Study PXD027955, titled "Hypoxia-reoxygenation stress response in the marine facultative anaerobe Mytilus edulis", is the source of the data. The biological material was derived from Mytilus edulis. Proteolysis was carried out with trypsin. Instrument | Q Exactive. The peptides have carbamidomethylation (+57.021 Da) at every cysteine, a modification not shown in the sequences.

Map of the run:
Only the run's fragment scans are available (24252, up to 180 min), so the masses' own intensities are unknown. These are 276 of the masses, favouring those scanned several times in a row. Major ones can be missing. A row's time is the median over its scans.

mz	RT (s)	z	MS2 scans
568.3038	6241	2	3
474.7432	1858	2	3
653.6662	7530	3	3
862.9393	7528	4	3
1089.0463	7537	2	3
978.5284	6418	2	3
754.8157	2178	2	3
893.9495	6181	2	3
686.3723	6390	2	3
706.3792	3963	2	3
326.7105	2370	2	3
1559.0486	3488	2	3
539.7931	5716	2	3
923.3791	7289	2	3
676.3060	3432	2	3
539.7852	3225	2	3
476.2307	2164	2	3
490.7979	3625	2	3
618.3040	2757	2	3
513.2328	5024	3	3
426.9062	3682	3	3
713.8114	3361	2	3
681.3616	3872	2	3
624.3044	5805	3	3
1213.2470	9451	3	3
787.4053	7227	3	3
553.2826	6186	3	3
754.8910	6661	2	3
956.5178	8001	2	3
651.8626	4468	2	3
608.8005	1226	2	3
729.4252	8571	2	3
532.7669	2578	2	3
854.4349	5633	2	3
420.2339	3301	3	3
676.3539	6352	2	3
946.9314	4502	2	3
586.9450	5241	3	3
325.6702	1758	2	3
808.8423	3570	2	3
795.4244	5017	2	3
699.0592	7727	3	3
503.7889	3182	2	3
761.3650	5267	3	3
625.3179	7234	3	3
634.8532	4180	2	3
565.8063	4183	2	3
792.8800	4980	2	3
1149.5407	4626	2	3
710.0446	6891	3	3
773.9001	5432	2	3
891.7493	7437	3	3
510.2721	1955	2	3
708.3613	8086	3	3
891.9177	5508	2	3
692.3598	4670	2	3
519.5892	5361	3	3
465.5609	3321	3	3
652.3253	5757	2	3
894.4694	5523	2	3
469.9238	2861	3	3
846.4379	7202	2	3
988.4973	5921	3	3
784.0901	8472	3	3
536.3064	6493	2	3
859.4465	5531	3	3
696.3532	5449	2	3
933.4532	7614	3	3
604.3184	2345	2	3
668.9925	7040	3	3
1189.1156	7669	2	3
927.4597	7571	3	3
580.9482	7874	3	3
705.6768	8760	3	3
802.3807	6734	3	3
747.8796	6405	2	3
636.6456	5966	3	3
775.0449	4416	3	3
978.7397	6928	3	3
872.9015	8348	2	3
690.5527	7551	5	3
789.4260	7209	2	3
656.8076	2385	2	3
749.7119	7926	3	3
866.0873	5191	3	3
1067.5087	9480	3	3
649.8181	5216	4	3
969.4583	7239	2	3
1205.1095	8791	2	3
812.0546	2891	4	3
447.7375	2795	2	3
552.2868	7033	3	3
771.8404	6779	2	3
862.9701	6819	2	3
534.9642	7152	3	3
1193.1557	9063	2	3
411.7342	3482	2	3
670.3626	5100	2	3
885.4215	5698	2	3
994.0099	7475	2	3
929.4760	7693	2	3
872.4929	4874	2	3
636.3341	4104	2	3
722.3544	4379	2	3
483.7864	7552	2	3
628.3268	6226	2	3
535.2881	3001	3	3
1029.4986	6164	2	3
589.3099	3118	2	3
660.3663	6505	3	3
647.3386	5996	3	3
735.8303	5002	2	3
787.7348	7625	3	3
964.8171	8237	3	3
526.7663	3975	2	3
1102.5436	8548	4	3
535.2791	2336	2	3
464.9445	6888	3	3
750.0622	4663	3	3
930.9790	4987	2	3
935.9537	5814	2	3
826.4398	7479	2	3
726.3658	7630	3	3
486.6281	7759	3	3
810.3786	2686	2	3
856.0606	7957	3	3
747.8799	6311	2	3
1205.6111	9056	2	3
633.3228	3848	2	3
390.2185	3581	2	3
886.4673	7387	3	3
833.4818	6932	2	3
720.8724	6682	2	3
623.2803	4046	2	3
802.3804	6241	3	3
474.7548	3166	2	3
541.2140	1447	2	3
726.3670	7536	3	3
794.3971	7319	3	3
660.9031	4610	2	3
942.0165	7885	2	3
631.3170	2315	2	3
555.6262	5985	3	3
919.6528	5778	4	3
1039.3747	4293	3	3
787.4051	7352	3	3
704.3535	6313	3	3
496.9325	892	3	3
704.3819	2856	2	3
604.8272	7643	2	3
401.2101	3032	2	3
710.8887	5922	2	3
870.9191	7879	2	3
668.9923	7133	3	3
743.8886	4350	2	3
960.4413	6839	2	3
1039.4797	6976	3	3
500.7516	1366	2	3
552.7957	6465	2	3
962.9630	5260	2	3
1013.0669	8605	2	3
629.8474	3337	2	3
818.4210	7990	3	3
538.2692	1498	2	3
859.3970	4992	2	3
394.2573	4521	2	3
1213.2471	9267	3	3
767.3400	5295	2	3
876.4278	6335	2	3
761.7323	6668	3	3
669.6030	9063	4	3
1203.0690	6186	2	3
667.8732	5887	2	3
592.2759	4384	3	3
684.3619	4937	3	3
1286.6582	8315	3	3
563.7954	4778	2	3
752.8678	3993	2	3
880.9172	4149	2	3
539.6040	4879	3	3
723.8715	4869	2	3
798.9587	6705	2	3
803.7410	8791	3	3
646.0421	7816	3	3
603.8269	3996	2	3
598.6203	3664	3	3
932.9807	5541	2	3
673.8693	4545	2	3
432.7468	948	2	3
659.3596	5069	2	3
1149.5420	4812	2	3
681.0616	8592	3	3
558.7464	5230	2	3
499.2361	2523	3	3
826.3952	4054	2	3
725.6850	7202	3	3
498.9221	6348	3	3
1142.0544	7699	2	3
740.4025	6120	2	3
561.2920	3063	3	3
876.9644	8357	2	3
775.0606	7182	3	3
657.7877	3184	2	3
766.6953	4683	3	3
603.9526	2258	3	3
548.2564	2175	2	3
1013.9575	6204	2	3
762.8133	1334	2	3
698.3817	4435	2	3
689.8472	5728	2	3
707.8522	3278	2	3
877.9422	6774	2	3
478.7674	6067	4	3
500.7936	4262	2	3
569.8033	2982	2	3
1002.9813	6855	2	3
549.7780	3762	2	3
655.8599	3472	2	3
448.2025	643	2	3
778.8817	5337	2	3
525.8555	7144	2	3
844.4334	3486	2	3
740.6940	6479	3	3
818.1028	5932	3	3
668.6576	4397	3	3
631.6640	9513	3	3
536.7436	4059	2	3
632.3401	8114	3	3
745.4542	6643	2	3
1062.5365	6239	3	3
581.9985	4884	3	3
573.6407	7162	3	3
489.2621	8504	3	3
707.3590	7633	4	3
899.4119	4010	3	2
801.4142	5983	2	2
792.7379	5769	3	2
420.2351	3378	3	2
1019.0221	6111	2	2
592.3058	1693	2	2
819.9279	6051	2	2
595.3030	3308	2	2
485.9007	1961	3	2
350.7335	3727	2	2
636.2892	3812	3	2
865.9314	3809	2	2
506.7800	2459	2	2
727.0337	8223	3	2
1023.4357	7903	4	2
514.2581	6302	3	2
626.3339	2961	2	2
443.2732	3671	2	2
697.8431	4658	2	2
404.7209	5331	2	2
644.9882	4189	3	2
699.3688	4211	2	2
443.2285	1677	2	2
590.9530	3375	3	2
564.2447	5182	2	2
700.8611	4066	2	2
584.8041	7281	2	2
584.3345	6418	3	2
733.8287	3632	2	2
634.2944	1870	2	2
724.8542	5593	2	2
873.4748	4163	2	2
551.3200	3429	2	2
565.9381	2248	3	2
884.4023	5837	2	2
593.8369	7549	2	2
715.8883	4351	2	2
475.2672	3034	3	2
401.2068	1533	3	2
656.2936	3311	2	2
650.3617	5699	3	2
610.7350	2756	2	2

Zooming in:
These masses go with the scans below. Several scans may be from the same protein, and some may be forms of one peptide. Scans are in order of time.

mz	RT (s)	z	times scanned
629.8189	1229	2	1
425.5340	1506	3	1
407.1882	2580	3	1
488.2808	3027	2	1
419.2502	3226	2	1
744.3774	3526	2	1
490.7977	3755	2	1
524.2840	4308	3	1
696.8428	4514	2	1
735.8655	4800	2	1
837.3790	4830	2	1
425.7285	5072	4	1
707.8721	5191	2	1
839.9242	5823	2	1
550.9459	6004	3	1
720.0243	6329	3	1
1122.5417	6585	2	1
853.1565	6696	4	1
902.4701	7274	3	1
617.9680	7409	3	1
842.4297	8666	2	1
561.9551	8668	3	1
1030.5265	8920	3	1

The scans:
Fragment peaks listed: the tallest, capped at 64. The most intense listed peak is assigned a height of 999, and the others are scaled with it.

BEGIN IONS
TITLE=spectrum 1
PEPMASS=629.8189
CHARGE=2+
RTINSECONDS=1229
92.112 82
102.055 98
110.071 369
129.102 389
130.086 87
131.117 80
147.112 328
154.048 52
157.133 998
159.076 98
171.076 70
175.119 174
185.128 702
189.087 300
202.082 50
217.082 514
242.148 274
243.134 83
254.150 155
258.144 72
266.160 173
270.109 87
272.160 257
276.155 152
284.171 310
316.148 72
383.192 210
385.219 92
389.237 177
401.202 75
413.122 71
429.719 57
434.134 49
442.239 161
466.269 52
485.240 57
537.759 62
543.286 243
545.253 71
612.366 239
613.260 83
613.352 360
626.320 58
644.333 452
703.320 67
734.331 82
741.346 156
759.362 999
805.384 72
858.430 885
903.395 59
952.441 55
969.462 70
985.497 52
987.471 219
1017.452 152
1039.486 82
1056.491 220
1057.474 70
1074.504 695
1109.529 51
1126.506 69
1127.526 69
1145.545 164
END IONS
Identified fragments: {"y1": 147.112, "y2": 284.171, "y3": 385.219, "y4": 442.239, "y5": 543.286, "y6": 644.333, "y7": 759.362, "y8": 858.430, "y8^2+": 429.719, "y9": 987.471, "y10": 1074.504, "y10^2+": 537.759, "y11": 1145.545, "b2": 185.128, "b3": 272.160, "b4": 401.202, "y1-H2O": 129.102, "y1-NH3": 130.086, "y2-H2O": 266.160, "y6-H2O": 626.320, "y7-H2O": 741.346, "y9-H2O": 969.462, "y10-H2O": 1056.491, "y10-NH3": 1057.474, "y11-H2O": 1127.526, "b3-H2O": 254.150, "b4-H2O": 383.192, "a2": 157.133, "AS internal": 159.076, "SE-CO internal": 189.087, "SE internal": 217.082, "SEV internal": 316.148, "imm E": 102.055, "imm H": 110.071}
Candidate: LASEVDTTGTHK
Certainty: 99%
Also possible: nothing close
From: Very long-chain fatty acid transport protein (MEDL_52076, A0A8S3U0H8)

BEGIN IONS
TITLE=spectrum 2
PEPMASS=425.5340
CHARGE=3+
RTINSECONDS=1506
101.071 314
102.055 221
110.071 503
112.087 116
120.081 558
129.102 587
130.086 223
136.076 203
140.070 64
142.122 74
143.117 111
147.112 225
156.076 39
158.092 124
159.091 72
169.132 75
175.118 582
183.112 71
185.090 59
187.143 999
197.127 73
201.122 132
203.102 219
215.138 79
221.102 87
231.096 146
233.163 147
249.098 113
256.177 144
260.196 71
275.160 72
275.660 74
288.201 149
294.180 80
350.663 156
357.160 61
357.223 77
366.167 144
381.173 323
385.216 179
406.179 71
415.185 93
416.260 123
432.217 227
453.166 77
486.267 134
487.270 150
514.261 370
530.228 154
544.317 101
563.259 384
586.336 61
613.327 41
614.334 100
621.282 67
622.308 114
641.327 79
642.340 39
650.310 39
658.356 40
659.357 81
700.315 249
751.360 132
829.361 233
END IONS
Identified fragments: {"y1": 175.118, "y3": 432.217, "y4": 563.259, "y5": 700.315, "y5^2+": 350.663, "y6": 829.361, "y6^2+": 415.185, "y8^2+": 530.228, "b2": 215.138, "y1-NH3": 158.092, "y6-H2O^2+": 406.179, "b2-H2O": 197.127, "a2": 187.143, "imm Q": 101.071, "imm E": 102.055, "imm H": 110.071, "imm R-NH3": 112.087}
Candidate: TLTEEHMQER with an M+1 precursor
Certainty: 99%
Also possible: nothing close
From: NAD(P)(+)--arginine ADP-ribosyltransferase (MEDL_64900, A0A8S3V5N5)

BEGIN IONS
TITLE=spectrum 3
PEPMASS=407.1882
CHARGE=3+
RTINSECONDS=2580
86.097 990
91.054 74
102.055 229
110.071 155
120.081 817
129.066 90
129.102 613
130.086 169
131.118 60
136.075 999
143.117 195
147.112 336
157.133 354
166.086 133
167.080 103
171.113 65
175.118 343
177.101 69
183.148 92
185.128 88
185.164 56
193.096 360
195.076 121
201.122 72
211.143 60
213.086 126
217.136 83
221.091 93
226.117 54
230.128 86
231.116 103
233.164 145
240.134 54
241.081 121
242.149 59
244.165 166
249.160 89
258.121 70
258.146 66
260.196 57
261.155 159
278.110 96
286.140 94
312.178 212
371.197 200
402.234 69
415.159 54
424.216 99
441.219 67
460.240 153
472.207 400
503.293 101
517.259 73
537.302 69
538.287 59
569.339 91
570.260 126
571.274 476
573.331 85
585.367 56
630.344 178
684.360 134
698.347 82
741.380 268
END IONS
Identified fragments: {"y1": 175.118, "y2": 312.178, "y3": 472.207, "y4": 571.274, "y4^2+": 286.140, "y5": 684.360, "y6": 741.380, "y6^2+": 371.197, "b2-H2O": 241.081, "a1": 102.055, "GL-CO internal": 143.117, "GL internal": 171.113, "GY-CO internal": 193.096, "GY internal": 221.091, "GYG internal": 278.110, "imm L/I": 86.097, "imm H": 110.071, "imm Y": 136.075}
Candidate: EEGYGLVCHR
Certainty: 99%
Also possible: nothing close
From: Small ribosomal subunit protein uS5m (MEDL_46201, A0A8S3TQ55)

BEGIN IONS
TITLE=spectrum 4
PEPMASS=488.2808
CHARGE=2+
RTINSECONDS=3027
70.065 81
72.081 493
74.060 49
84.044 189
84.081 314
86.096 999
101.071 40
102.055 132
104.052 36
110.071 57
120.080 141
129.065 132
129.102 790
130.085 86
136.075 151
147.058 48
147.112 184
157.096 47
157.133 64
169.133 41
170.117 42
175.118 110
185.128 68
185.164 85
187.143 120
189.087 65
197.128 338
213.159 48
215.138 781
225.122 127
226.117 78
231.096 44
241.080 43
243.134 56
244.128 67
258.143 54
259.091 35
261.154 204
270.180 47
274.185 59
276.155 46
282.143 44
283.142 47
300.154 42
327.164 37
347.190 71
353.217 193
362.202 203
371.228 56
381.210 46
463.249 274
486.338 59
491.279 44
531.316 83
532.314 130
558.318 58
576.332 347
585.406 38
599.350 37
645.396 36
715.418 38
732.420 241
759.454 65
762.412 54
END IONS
Identified fragments: {"y1": 147.112, "y2": 261.154, "y3": 362.202, "y4": 463.249, "y5": 576.332, "y7": 732.420, "b2": 243.134, "b3": 300.154, "y1-H2O": 129.102, "y1-NH3": 130.085, "y2-NH3": 244.128, "y5-H2O": 558.318, "b2-H2O": 225.122, "b3-H2O": 282.143, "b4-H2O": 381.210, "a1": 102.055, "a2": 215.138, "GV internal": 157.096, "VL-CO internal": 185.164, "VL internal": 213.159, "IGV internal": 270.180, "GVLT internal": 371.228, "imm V": 72.081, "imm T": 74.060, "imm E-H2O": 84.044, "imm K-NH3": 84.081, "imm L/I": 86.096}
Candidate: EIGVLTTNK with an M+1 precursor
Certainty: 99%
Also possible: nothing close
From: ABI2 (MEDL_44648, A0A8S3TDQ9)

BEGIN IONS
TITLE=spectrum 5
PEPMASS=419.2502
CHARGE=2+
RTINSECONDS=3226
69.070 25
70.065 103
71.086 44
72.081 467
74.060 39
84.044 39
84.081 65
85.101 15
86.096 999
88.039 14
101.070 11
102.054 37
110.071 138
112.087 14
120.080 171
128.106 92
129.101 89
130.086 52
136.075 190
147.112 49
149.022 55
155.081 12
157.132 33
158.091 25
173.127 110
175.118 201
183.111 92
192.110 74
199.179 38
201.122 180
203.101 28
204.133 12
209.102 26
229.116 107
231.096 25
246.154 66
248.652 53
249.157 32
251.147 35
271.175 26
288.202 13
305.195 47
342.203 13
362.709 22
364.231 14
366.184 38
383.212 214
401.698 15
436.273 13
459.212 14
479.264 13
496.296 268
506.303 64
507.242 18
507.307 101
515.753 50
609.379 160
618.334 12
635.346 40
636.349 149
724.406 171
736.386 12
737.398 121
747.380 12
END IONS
Identified fragments: {"y1": 175.118, "y2": 246.154, "y3": 383.212, "y4": 496.296, "y4^2+": 248.652, "y5": 609.379, "y5^2+": 305.195, "y6": 724.406, "y6^2+": 362.709, "b2": 229.116, "b3": 342.203, "y1-NH3": 158.091, "y3-NH3": 366.184, "y4-NH3": 479.264, "a2": 201.122, "HA internal": 209.102, "LH internal": 251.147, "ILH internal": 364.231, "imm L/I": 86.096, "imm D": 88.039, "imm H": 110.071, "imm R-NH3": 112.087}
Candidate: LDILHAR
Certainty: 99%
Also possible: nothing close
From: GNA12 (MEDL_1089, A0A8S3PPU4)

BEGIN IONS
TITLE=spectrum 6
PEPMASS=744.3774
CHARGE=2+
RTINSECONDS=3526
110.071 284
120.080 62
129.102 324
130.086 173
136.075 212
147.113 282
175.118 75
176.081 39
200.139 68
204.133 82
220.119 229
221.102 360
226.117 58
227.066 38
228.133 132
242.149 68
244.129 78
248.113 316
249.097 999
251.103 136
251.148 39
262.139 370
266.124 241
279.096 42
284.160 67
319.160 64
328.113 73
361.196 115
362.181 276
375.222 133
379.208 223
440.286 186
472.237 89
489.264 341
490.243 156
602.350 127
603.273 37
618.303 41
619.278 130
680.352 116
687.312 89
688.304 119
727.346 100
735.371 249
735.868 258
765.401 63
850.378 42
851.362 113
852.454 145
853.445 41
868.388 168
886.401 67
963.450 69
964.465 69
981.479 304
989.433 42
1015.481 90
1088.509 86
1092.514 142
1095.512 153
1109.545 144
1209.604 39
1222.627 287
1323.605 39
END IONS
Identified fragments: {"y1": 147.113, "y2": 262.139, "y3": 375.222, "y4": 489.264, "y5": 602.350, "y7": 852.454, "y8": 981.479, "y9": 1109.545, "y10": 1222.627, "y11^2+": 680.352, "b2": 266.124, "b3": 379.208, "b7": 886.401, "y1-H2O": 129.102, "y1-NH3": 130.086, "y2-H2O": 244.129, "y4-NH3": 472.237, "y8-NH3": 964.465, "y9-NH3": 1092.514, "b2-H2O": 248.113, "b2-NH3": 249.097, "b3-H2O": 361.196, "b4-NH3": 490.243, "b5-H2O": 618.303, "b5-NH3": 619.278, "b7-H2O": 868.388, "b9-H2O": 1095.512, "precursor-H2O^2+": 735.371, "precursor-NH3^2+": 735.868, "IN-CO internal": 200.139, "IN internal": 228.133, "LQ internal": 242.149, "SY internal": 251.103, "HL internal": 251.148, "imm H": 110.071, "imm Y": 136.075}
Candidate: QHLQESYINLDK
Certainty: 99%
Also possible: nothing close
From: ABI2 (MEDL_44648, A0A8S3TDQ9)

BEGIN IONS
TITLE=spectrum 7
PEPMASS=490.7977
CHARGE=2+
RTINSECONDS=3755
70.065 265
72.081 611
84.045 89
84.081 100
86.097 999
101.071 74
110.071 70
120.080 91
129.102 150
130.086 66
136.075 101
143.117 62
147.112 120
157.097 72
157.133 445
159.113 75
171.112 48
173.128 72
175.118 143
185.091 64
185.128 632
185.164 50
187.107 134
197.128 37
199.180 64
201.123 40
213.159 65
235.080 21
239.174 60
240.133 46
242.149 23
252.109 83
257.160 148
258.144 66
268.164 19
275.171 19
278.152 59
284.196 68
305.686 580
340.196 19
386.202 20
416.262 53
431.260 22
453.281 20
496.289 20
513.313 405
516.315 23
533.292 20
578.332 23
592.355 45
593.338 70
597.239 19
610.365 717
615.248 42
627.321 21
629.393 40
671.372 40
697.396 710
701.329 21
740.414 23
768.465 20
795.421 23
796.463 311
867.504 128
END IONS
Identified fragments: {"y1": 175.118, "y4": 416.262, "y5": 513.313, "y5^2+": 257.160, "y6": 610.365, "y6^2+": 305.686, "y7": 697.396, "y8": 796.463, "y9": 867.504, "b2": 185.128, "b3": 284.196, "y5-NH3": 496.289, "y6-NH3": 593.338, "y7-H2O^2+": 340.196, "a2": 157.133, "AV-CO internal": 143.117, "SP-CO internal": 157.097, "VS-CO internal": 159.113, "AV internal": 171.112, "SP internal": 185.091, "VS internal": 187.107, "AVS-H2O internal": 240.133, "GLA internal": 242.149, "AVS internal": 258.144, "PGL internal": 268.164, "imm P": 70.065, "imm V": 72.081, "imm L/I": 86.097}
Candidate: LAVSPPGLAR
Certainty: 99%
Also possible: nothing close
From: NADH-ubiquinone oxidoreductase 75 kDa subunit, mitochondrial (MEDL_3573, A0A8S3Q200)

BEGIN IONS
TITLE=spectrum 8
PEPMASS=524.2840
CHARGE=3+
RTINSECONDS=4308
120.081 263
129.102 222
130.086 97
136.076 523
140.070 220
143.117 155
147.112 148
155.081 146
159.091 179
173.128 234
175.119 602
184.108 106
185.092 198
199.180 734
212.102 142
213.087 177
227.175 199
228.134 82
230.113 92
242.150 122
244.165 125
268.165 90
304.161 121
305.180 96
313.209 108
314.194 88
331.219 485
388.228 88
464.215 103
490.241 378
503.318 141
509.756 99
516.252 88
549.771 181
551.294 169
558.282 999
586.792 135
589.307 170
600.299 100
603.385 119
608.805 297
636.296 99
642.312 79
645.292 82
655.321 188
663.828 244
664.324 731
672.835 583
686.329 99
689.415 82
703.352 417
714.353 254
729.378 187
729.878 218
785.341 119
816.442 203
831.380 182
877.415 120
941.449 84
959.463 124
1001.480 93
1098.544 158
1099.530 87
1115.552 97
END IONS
Identified fragments: {"y1": 175.119, "y2": 331.219, "y8^2+": 509.756, "y9": 1115.552, "y9^2+": 558.282, "y10^2+": 608.805, "y11^2+": 672.835, "y12^2+": 729.378, "b2": 227.175, "y2-H2O": 313.209, "y2-NH3": 314.194, "y4-NH3": 516.252, "y5-NH3": 645.292, "y6-NH3": 831.380, "y8-NH3": 1001.480, "y9-NH3^2+": 549.771, "y10-NH3^2+": 600.299, "y11-H2O^2+": 663.828, "y11-NH3^2+": 664.324, "a2": 199.180, "PG internal": 155.081, "QT-H2O internal": 212.102, "QT internal": 230.113, "IQ internal": 242.150, "PGL internal": 268.165, "imm W": 159.091, "y12^2+ isotope": 729.878}
Candidate: IIQTPGLWESDRR
Certainty: 99%
Also possible: nothing close
From: small monomeric GTPase (MEDL_8410, A0A8S3QD62)

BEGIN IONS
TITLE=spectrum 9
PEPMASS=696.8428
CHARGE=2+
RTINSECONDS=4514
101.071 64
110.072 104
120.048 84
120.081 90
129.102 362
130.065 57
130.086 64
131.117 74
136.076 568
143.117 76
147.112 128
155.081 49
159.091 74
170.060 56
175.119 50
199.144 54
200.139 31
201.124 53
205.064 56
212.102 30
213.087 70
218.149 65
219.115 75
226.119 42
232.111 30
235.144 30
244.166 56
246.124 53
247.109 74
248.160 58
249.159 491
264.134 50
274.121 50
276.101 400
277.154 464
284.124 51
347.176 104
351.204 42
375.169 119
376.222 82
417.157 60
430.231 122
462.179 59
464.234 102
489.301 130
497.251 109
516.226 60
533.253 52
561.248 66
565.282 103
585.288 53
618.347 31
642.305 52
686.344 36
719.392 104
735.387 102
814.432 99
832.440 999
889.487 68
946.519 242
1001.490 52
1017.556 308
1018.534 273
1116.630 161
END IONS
Identified fragments: {"y1": 147.112, "y2": 248.160, "y4": 464.234, "y5": 565.282, "y7": 735.387, "y8": 832.440, "b3": 276.101, "b4": 375.169, "b5": 561.248, "y1-H2O": 129.102, "y1-NH3": 130.086, "y8-H2O": 814.432, "y9-NH3": 1001.490, "b3-CH4SO": 212.102, "b5-CH4SO": 497.251, "a2": 101.071, "a4": 347.176, "a5": 533.253, "PGLTSE internal": 585.288, "imm W": 159.091}
Candidate: AGM(ox)VWPGLTSETK
Certainty: 99%
Also possible: nothing close
From: Small ribosomal subunit protein uS5m (MEDL_46201, A0A8S3TQ55)

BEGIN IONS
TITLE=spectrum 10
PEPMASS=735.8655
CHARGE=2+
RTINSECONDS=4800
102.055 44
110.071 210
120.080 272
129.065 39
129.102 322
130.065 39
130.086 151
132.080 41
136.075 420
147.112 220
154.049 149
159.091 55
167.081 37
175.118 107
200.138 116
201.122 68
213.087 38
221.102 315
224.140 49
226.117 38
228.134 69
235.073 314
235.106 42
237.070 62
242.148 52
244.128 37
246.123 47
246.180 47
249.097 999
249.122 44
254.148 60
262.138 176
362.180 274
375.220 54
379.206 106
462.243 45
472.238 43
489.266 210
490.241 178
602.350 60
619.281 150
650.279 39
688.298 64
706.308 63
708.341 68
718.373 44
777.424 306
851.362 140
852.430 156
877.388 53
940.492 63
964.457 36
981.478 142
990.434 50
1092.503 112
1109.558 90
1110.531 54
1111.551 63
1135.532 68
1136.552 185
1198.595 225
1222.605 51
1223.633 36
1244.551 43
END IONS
Against scan 6, this peptide measures about 17.02 Da lighter. The peaks in common include scan 6's y1, y2, y3, y4, y5, y8, y9 and y10. Shifted by that mass: that scan's b2 to 249.097, b3 to 362.180.
Identified fragments: {"y1": 147.112, "y2": 262.138, "y3": 375.220, "y4": 489.266, "y5": 602.350, "y7": 852.430, "y8": 981.478, "y9": 1109.558, "y10": 1222.605, "b2": 249.097, "b3": 362.180, "b4": 490.241, "b5": 619.281, "b6": 706.308, "y1-H2O": 129.102, "y1-NH3": 130.086, "y2-H2O": 244.128, "y9-NH3": 1092.503, "b4-H2O": 472.238, "b6-H2O": 688.298, "b7-H2O": 851.362, "b8-H2O": 964.457, "a2": 221.102, "a4": 462.243, "IN-CO internal": 200.138, "IN internal": 228.134, "LQ internal": 242.148, "HLQ internal": 379.206, "imm E": 102.055, "imm H": 110.071, "imm Y": 136.075}
Candidate: (pyro)-QHLQESYINLDK
Certainty: 99%
Also possible: nothing close
From: ABI2 (MEDL_44648, A0A8S3TDQ9)

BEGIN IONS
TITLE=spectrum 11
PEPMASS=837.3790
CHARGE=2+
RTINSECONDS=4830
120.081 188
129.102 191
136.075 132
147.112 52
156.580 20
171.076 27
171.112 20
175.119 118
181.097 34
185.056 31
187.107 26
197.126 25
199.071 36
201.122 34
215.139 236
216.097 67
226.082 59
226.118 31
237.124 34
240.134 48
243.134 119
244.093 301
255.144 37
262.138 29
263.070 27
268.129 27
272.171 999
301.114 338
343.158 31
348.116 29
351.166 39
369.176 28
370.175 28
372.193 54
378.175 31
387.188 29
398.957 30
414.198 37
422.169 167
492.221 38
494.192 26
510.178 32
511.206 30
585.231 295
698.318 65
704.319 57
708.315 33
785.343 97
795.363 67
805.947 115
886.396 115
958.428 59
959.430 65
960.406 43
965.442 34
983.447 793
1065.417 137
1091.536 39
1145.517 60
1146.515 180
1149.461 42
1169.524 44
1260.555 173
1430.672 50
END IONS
Identified fragments: {"y1": 147.112, "y2": 262.138, "y3": 422.169, "y4": 585.231, "y5": 698.318, "y6": 785.343, "y7": 886.396, "y8": 983.447, "y8^2+": 492.221, "y9": 1146.515, "y10": 1260.555, "y12": 1430.672, "b2": 244.093, "b3": 301.114, "b4": 414.198, "y1-H2O": 129.102, "y8-H2O": 965.442, "b2-H2O": 226.082, "b5-NH3": 511.206, "b9-H2O": 958.428, "a2": 216.097, "GL internal": 171.112, "SI internal": 201.122, "imm Y": 136.075, "b9-H2O isotope": 959.430}
Candidate: NEGLNYPTSIYCDK
Certainty: 99%
Also possible: nothing close
From: Uncharacterized protein (MEDL_6485, A0A8S3Q6Z5)

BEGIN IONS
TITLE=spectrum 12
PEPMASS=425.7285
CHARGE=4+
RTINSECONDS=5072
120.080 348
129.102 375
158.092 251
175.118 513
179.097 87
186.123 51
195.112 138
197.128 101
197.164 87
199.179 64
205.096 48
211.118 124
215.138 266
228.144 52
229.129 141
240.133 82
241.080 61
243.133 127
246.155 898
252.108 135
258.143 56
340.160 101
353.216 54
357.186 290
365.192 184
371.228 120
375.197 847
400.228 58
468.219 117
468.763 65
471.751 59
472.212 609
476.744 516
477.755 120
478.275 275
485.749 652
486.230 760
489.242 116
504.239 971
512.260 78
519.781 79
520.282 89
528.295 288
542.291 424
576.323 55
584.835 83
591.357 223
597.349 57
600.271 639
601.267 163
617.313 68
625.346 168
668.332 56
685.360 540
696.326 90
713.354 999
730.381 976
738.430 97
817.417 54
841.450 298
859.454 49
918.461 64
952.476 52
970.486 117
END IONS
Identified fragments: {"y1": 175.118, "y2": 246.155, "y3": 375.197, "y4": 504.239, "y7": 859.454, "b2": 228.144, "b3": 357.186, "b3^2+": 179.097, "b4": 472.212, "b5": 600.271, "b6": 713.354, "b7": 841.450, "b8": 970.486, "b8^2+": 485.749, "b9^2+": 542.291, "y1-NH3": 158.092, "y2-NH3": 229.129, "y4-H2O": 486.230, "b2-NH3": 211.118, "b3-NH3": 340.160, "b6-NH3": 696.326, "b8-H2O": 952.476, "b8-H2O^2+": 476.744, "a6": 685.360, "EL-CO internal": 215.138, "KE-H2O internal": 240.133, "EL internal": 243.133, "KE internal": 258.143, "LKE-H2O internal": 353.216, "LKE internal": 371.228}
Candidate: AREDQLKELLEEAR
Certainty: 99%
Also possible: nothing close
From: ATPeV1E (MEDL_6893, A0A8S3Q8I9)

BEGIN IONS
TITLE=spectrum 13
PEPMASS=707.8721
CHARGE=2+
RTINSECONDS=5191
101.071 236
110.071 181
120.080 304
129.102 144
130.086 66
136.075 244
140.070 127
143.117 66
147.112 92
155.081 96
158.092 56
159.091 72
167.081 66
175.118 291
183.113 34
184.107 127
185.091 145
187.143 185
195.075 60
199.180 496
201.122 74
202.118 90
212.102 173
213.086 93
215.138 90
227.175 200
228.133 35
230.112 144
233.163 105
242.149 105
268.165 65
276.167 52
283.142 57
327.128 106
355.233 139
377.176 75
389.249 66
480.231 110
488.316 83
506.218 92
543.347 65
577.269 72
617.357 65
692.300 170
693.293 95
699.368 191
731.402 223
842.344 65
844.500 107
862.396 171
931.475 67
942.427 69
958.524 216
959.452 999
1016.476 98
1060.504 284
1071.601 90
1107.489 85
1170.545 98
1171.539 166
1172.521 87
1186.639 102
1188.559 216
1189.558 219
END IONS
Compared with scan 8, this peptide measures about 156.10 Da lighter. The peaks in common include that scan's b2 and y1. Shifted by that mass, divided by the ion's charge: that scan's y9 to 959.452 (y8 here), y9^2+ to 480.231 (y8^2+ here).
Identified fragments: {"y1": 175.118, "y3": 377.176, "y4": 506.218, "y5": 692.300, "y7": 862.396, "y8": 959.452, "y8^2+": 480.231, "y9": 1060.504, "y10": 1188.559, "b2": 227.175, "b3": 355.233, "y1-NH3": 158.092, "y8-NH3": 942.427, "y10-H2O": 1170.545, "y10-NH3": 1171.539, "a2": 199.180, "PG internal": 155.081, "QT-CO internal": 202.118, "QT-H2O internal": 212.102, "QT internal": 230.112, "IQ internal": 242.149, "PGL internal": 268.165, "imm Q": 101.071, "imm W": 159.091, "y10 isotope": 1189.558}
Candidate: IIQTPGLWESDR
Certainty: 99%
Also possible: nothing close
From: small monomeric GTPase (MEDL_8410, A0A8S3QD62)

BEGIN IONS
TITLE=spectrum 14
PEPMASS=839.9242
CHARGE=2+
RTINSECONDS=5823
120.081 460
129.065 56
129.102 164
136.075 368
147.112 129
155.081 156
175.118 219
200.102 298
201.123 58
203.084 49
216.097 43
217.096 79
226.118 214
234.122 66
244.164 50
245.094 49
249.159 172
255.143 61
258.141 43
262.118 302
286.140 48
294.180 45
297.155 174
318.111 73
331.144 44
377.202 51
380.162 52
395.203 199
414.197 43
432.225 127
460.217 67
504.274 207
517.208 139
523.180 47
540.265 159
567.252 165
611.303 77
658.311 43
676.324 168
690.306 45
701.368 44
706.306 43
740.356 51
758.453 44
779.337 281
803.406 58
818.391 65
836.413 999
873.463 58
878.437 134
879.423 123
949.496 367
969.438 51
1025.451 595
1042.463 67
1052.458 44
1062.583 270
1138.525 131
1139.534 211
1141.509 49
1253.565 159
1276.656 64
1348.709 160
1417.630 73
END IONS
Identified fragments: {"y1": 147.112, "y3": 377.202, "y4": 540.265, "y5": 611.303, "y8": 836.413, "y9": 949.496, "y10": 1062.583, "b2": 129.065, "b3": 200.102, "b4": 331.144, "b6": 517.208, "y1-H2O": 129.102, "y2-H2O": 258.141, "PGA internal": 226.118, "ADV internal": 286.140, "PGAA internal": 297.155, "MAD internal": 318.111, "PGAAY internal": 460.217, "imm Y": 136.075}
Candidate: GAAMADVILPGAAYTEK with an M+1 precursor
Certainty: 90%
Also possible: nothing close
From: NADH-ubiquinone oxidoreductase 75 kDa subunit, mitochondrial (MEDL_3573, A0A8S3Q200)

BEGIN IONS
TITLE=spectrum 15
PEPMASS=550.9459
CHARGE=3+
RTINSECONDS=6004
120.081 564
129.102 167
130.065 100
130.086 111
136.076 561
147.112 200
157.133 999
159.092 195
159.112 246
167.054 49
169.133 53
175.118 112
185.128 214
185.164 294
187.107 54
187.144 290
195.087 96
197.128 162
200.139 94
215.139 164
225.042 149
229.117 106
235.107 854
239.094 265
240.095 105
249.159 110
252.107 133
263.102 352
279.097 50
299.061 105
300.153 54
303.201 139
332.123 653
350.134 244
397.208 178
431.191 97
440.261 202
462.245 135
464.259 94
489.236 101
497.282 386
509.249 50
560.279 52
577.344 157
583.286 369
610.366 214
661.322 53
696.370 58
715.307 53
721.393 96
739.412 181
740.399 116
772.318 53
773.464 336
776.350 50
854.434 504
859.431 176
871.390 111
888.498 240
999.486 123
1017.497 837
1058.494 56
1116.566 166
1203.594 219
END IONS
Identified fragments: {"y1": 147.112, "y3": 303.201, "y4": 440.261, "y5": 497.282, "y6": 610.366, "y7": 739.412, "y8": 854.434, "y9": 1017.497, "y9^2+": 509.249, "y10": 1116.566, "y11": 1203.594, "y13^3+": 489.236, "b2": 185.128, "b3": 300.153, "y1-H2O": 129.102, "y1-NH3": 130.086, "y7-H2O": 721.393, "y9-H2O": 999.486, "a2": 157.133, "SV-CO internal": 159.112, "SV internal": 187.107, "GH internal": 195.087, "ID internal": 229.117, "FS internal": 235.107, "GHG internal": 252.107, "DF internal": 263.102, "YD internal": 279.097, "DFS-H2O internal": 332.123, "DFS internal": 350.134, "imm F": 120.081, "imm Y": 136.076}
Candidate: AIDFSVYDEIGHGVK with an M+1 precursor
Certainty: 99%
Also possible: nothing close
From: ABI2 (MEDL_44648, A0A8S3TDQ9)

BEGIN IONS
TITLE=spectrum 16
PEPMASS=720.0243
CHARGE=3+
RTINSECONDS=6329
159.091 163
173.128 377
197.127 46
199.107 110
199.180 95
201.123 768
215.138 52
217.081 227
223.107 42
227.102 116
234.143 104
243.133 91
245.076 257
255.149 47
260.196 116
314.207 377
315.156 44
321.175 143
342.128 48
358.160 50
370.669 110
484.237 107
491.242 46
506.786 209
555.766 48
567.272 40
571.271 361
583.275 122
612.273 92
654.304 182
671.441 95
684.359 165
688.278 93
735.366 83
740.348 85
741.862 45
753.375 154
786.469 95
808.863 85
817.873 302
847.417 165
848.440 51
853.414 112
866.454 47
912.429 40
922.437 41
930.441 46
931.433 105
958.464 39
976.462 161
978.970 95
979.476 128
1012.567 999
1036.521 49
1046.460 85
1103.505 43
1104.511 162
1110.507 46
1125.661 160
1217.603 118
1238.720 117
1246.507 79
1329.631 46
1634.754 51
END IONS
Identified fragments: {"y2": 234.143, "y3": 321.175, "y4": 484.237, "y5": 571.271, "y6": 684.359, "y7": 847.417, "y8": 976.462, "y9": 1104.511, "y10": 1217.603, "y12^2+": 741.862, "y15^2+": 930.441, "y16^2+": 978.970, "b2": 201.123, "b8-H2O": 922.437, "b9-NH3": 1036.521, "a2": 173.128, "PTEFH internal": 612.273, "y16^2+ isotope": 979.476}
Candidate: LSPTEFHQLQEYISYSSK with an M+1 precursor
Certainty: 99%
Also possible: nothing close
From: DgkA (MEDL_44679, A0A8S3TL32)

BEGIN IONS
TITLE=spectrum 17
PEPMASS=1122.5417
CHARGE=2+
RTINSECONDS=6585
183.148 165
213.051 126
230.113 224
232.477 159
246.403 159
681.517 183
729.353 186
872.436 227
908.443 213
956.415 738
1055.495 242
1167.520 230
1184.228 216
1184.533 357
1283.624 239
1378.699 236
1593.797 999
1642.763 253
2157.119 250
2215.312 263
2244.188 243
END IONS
Identified fragments: {"y8": 956.415, "y9": 1055.495, "y14": 1593.797, "b2": 230.113}
Candidate: TQQYEPLTVQVYNDICSGK with an M+1 precursor
Certainty: 60%
Also possible: another sequence or form [40%]
From: Very long-chain fatty acid transport protein (MEDL_52076, A0A8S3U0H8), if the peptide is right

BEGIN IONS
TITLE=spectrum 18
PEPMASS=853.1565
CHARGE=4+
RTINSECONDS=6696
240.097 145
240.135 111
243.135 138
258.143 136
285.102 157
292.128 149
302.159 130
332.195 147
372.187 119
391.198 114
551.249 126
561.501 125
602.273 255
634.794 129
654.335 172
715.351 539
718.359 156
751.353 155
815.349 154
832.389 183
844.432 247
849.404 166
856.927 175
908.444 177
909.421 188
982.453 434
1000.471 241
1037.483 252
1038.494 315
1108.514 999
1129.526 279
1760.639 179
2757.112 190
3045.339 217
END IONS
Identified fragments: {"y7": 908.444, "y8": 1037.483, "y9": 1108.514, "y11^2+": 654.335, "b2": 285.102, "b5": 602.273, "b6": 715.351, "b9^2+": 551.249, "y2-H2O": 258.143, "b11-H2O^2+": 634.794, "AFI internal": 332.195, "NEK internal": 372.187, "y8 isotope": 1038.494}
Candidate: HM(ox)VAFIEQEANEKAEEIDAKAEEEFNIEK with an M+2 precursor
Certainty: 85%
Also possible: another sequence or form [15%]
From: ATPeV1E (MEDL_6893, A0A8S3Q8I9)

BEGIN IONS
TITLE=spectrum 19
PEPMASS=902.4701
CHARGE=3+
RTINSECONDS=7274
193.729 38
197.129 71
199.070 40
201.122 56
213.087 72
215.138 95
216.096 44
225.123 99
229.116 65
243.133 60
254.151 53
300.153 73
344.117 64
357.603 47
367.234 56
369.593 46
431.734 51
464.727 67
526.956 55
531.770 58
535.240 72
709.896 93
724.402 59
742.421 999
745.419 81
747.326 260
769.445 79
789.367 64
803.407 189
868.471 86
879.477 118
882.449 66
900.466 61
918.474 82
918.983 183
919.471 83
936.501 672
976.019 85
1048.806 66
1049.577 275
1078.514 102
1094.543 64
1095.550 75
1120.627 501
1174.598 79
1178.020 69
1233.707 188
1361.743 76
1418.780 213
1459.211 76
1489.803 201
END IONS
Identified fragments: no assignments
Candidate: no reliable match

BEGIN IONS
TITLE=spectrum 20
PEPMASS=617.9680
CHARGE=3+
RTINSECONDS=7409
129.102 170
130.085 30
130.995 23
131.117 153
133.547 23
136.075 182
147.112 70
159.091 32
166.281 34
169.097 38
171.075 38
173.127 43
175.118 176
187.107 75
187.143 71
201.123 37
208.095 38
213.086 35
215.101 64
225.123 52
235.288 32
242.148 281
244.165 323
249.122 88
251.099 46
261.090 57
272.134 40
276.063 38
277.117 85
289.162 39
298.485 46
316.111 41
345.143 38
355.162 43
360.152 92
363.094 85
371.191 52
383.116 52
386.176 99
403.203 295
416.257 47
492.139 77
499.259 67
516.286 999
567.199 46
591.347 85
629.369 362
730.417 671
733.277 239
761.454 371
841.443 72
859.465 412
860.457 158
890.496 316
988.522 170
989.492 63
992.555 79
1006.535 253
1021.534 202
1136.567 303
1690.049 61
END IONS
Identified fragments: {"y1": 175.118, "y2": 289.162, "y3": 403.203, "y4": 516.286, "y5": 629.369, "y6": 730.417, "y7": 859.465, "y8": 1006.535, "b2": 242.148, "b3": 371.191, "b6": 733.277, "y2-NH3": 272.134, "y3-NH3": 386.176, "y4-NH3": 499.259, "y7-H2O": 841.443, "y8-H2O": 988.522, "y8-NH3": 989.492, "b2-NH3": 225.123, "FE-CO internal": 249.122, "CD internal": 276.063, "FE internal": 277.117, "SCD internal": 363.094, "ESCD internal": 492.139}
Candidate: LQESCDIFETIINNR
Certainty: 99%
Also possible: nothing close
From: GNA12 (MEDL_1089, A0A8S3PPU4)
Likely co-fragmented peptide: VDMEGLFSLPK, charge 2, m/z 618.32; its peaks: y1 147.112, b2 215.101, y2 244.165, y5 591.347, y7 761.454, y8 890.496, y9 1021.534, y10 1136.567

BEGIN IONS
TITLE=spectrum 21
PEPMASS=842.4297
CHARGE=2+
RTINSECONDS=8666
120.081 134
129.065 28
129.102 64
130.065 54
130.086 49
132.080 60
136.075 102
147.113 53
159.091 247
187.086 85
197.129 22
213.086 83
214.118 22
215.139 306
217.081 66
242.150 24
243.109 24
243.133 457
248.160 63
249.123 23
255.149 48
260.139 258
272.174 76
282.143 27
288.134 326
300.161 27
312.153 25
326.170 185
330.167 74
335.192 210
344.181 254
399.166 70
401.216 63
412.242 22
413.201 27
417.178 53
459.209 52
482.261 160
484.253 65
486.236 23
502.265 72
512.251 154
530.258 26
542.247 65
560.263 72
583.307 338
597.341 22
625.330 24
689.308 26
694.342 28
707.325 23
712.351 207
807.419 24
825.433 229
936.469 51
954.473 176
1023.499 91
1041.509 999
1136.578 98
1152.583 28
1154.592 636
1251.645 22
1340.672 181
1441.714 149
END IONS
Identified fragments: {"y1": 147.113, "y2": 248.160, "y3": 335.192, "y4": 482.261, "y5": 583.307, "y6": 712.351, "y7": 825.433, "y8": 954.473, "y9": 1041.509, "y10": 1154.592, "y11": 1340.672, "y12": 1441.714, "b2": 243.133, "b3": 344.181, "b4": 530.258, "y1-H2O": 129.102, "y1-NH3": 130.086, "y6-H2O": 694.342, "y7-H2O": 807.419, "y8-H2O": 936.469, "y9-H2O": 1023.499, "y10-H2O": 1136.578, "b3-H2O": 326.170, "b4-H2O": 512.251, "b5-H2O": 625.330, "a2": 215.139, "a4": 502.265, "SE internal": 217.081, "TF internal": 249.123, "TW-CO internal": 260.139, "TW internal": 288.134, "LSE-H2O internal": 312.153, "LSE internal": 330.167, "ETW-H2O internal": 399.166, "TWL internal": 401.216, "ETW internal": 417.178, "SELE internal": 459.209, "imm F": 120.081, "imm W": 159.091}
Candidate: LETWLSELETFSTK
Certainty: 99%
Also possible: nothing close
From: small monomeric GTPase (MEDL_8410, A0A8S3QD62)

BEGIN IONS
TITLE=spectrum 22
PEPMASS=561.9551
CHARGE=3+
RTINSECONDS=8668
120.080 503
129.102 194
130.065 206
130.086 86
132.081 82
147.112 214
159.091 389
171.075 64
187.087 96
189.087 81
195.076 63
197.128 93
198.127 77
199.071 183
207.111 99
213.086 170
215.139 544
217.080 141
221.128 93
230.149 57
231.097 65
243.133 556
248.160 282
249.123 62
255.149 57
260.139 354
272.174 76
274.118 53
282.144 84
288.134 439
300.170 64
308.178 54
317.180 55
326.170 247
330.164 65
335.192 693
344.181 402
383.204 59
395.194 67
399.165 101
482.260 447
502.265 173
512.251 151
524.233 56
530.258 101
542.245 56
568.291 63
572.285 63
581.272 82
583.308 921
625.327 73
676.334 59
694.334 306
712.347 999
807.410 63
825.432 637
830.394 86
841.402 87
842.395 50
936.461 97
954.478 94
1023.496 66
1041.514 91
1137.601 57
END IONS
The same neutral mass as scan 21, in a different charge state and at about the same time. The peaks in common include scan 21's y2, y3, y4, y5, y6, y7, y8 and y9.
Identified fragments: {"y1": 147.112, "y2": 248.160, "y3": 335.192, "y4": 482.260, "y5": 583.308, "y6": 712.347, "y7": 825.432, "y8": 954.478, "y9": 1041.514, "b2": 243.133, "b3": 344.181, "b4": 530.258, "y1-H2O": 129.102, "y1-NH3": 130.086, "y2-H2O": 230.149, "y3-H2O": 317.180, "y6-H2O": 694.334, "y8-H2O": 936.461, "y9-H2O": 1023.496, "b3-H2O": 326.170, "b4-H2O": 512.251, "b5-H2O": 625.327, "b7-H2O": 841.402, "a2": 215.139, "a4": 502.265, "ST-H2O internal": 171.075, "ST internal": 189.087, "SE-H2O internal": 199.071, "ET-H2O internal": 213.086, "SE internal": 217.080, "TF-CO internal": 221.128, "ET internal": 231.097, "TF internal": 249.123, "TW-CO internal": 260.139, "WL-CO internal": 272.174, "TW internal": 288.134, "WL internal": 300.170, "LSE internal": 330.164, "imm F": 120.080, "imm W": 159.091}
Candidate: LETWLSELETFSTK
Certainty: 99%
Also possible: nothing close
From: small monomeric GTPase (MEDL_8410, A0A8S3QD62)

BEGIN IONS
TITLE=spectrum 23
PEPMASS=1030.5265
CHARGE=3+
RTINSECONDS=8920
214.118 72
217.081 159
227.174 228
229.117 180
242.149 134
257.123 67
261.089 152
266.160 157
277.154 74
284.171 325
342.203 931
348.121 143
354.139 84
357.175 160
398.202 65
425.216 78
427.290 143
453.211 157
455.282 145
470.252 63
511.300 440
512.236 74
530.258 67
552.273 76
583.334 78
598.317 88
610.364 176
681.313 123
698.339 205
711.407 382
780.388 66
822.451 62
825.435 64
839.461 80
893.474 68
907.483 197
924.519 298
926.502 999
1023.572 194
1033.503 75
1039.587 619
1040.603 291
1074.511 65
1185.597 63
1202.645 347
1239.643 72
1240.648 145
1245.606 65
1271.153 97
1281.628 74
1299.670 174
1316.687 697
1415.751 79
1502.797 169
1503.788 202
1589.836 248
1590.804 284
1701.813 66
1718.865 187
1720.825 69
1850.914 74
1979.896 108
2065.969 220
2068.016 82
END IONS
Identified fragments: {"y2": 284.171, "y4": 511.300, "y5": 610.364, "y7": 839.461, "y8": 926.502, "y9": 1039.587, "y10": 1202.645, "y11": 1316.687, "y12": 1415.751, "y13": 1502.797, "y14": 1589.836, "y15": 1718.865, "y18": 2065.969, "y18^2+": 1033.503, "b2": 227.174, "b3": 342.203, "b4": 455.282, "b5": 583.334, "b6": 711.407, "b7": 825.435, "b8": 924.519, "b9": 1023.572, "b11": 1239.643, "y2-H2O": 266.160, "y7-NH3": 822.451, "y11-NH3": 1299.670, "y15-NH3": 1701.813, "y19-NH3^2+": 1074.511, "b8-NH3": 907.483, "a4": 427.290, "NV internal": 214.118, "SE internal": 217.081, "LD internal": 229.117, "LQ internal": 242.149, "QQ internal": 257.123, "EM internal": 261.089, "YL internal": 277.154, "SEM internal": 348.121, "DLQ internal": 357.175, "b11 isotope": 1240.648, "y13 isotope": 1503.788}
Candidate: LLDLQQNVVSEMESSVNYLSQTVNIHK with an M+1 precursor
Certainty: 99%
Also possible: nothing close
From: ABI2 (MEDL_44648, A0A8S3TDQ9)

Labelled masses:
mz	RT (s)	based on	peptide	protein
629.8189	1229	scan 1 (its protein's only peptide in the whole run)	LASEVDTTGTHK	Very long-chain fatty acid transport protein (A0A8S3U0H8) (rests on one peptide)
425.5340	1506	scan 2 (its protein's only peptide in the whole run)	TLTEEHMQER with an M+1 precursor	NAD(P)(+)--arginine ADP-ribosyltransferase (A0A8S3V5N5) (rests on one peptide)
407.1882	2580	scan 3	EEGYGLVCHR	Small ribosomal subunit protein uS5m (A0A8S3TQ55)
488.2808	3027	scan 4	EIGVLTTNK with an M+1 precursor	ABI2 (A0A8S3TDQ9)
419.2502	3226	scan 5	LDILHAR	GNA12 (A0A8S3PPU4)
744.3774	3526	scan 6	QHLQESYINLDK	ABI2 (A0A8S3TDQ9)
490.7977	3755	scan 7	LAVSPPGLAR	NADH-ubiquinone oxidoreductase 75 kDa subunit, mitochondrial (A0A8S3Q200)
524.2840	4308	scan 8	IIQTPGLWESDRR	small monomeric GTPase (A0A8S3QD62)
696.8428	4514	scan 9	AGM(ox)VWPGLTSETK	Small ribosomal subunit protein uS5m (A0A8S3TQ55)
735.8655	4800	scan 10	(pyro)-QHLQESYINLDK	ABI2 (A0A8S3TDQ9)
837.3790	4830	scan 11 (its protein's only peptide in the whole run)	NEGLNYPTSIYCDK	Uncharacterized protein (A0A8S3Q6Z5) (rests on one peptide)
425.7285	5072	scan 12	AREDQLKELLEEAR	ATPeV1E (A0A8S3Q8I9)
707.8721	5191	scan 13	IIQTPGLWESDR	small monomeric GTPase (A0A8S3QD62)
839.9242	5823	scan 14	GAAMADVILPGAAYTEK with an M+1 precursor	NADH-ubiquinone oxidoreductase 75 kDa subunit, mitochondrial (A0A8S3Q200)
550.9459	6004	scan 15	AIDFSVYDEIGHGVK with an M+1 precursor	ABI2 (A0A8S3TDQ9)
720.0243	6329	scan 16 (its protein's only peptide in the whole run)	LSPTEFHQLQEYISYSSK with an M+1 precursor	DgkA (A0A8S3TL32) (rests on one peptide)
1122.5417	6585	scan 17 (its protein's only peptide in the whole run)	TQQYEPLTVQVYNDICSGK with an M+1 precursor (uncertain)	Very long-chain fatty acid transport protein (A0A8S3U0H8), if the peptide is right (rests on one peptide)
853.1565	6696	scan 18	HM(ox)VAFIEQEANEKAEEIDAKAEEEFNIEK with an M+2 precursor	ATPeV1E (A0A8S3Q8I9)
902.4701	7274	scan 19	unknown	-
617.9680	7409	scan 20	LQESCDIFETIINNR	GNA12 (A0A8S3PPU4)
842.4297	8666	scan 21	LETWLSELETFSTK	small monomeric GTPase (A0A8S3QD62)
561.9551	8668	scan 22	LETWLSELETFSTK	small monomeric GTPase (A0A8S3QD62)
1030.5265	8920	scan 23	LLDLQQNVVSEMESSVNYLSQTVNIHK with an M+1 precursor	ABI2 (A0A8S3TDQ9)

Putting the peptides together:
- Scans 3 and 9: 2 peptides of Small ribosomal subunit protein uS5m (MEDL_46201, A0A8S3TQ55). These scans cover residues 91-103 and 261-270 of its 420 residues.
- Scans 4, 6, 10, 15 and 23: 4 peptides of ABI2 (MEDL_44648, A0A8S3TDQ9). These scans cover residues 17-28, 75-101, 108-116 and 144-158 of its 433 residues.
- Scans 5 and 20: 2 peptides of GNA12 (MEDL_1089, A0A8S3PPU4). These scans cover residues 178-184 and 249-263 of its 288 residues.
- Scans 7 and 14: 2 peptides of NADH-ubiquinone oxidoreductase 75 kDa subunit, mitochondrial (MEDL_3573, A0A8S3Q200). These scans cover residues 601-617 and 633-642 of its 747 residues.
- Scans 8, 13, 21 and 22: 3 peptides of small monomeric GTPase (MEDL_8410, A0A8S3QD62). These scans cover residues 99-112 and 169-181 of its 203 residues.
- Scans 12 and 18: 2 peptides of ATPeV1E (MEDL_6893, A0A8S3Q8I9). These scans cover residues 14-42 and 86-99 of its 179 residues.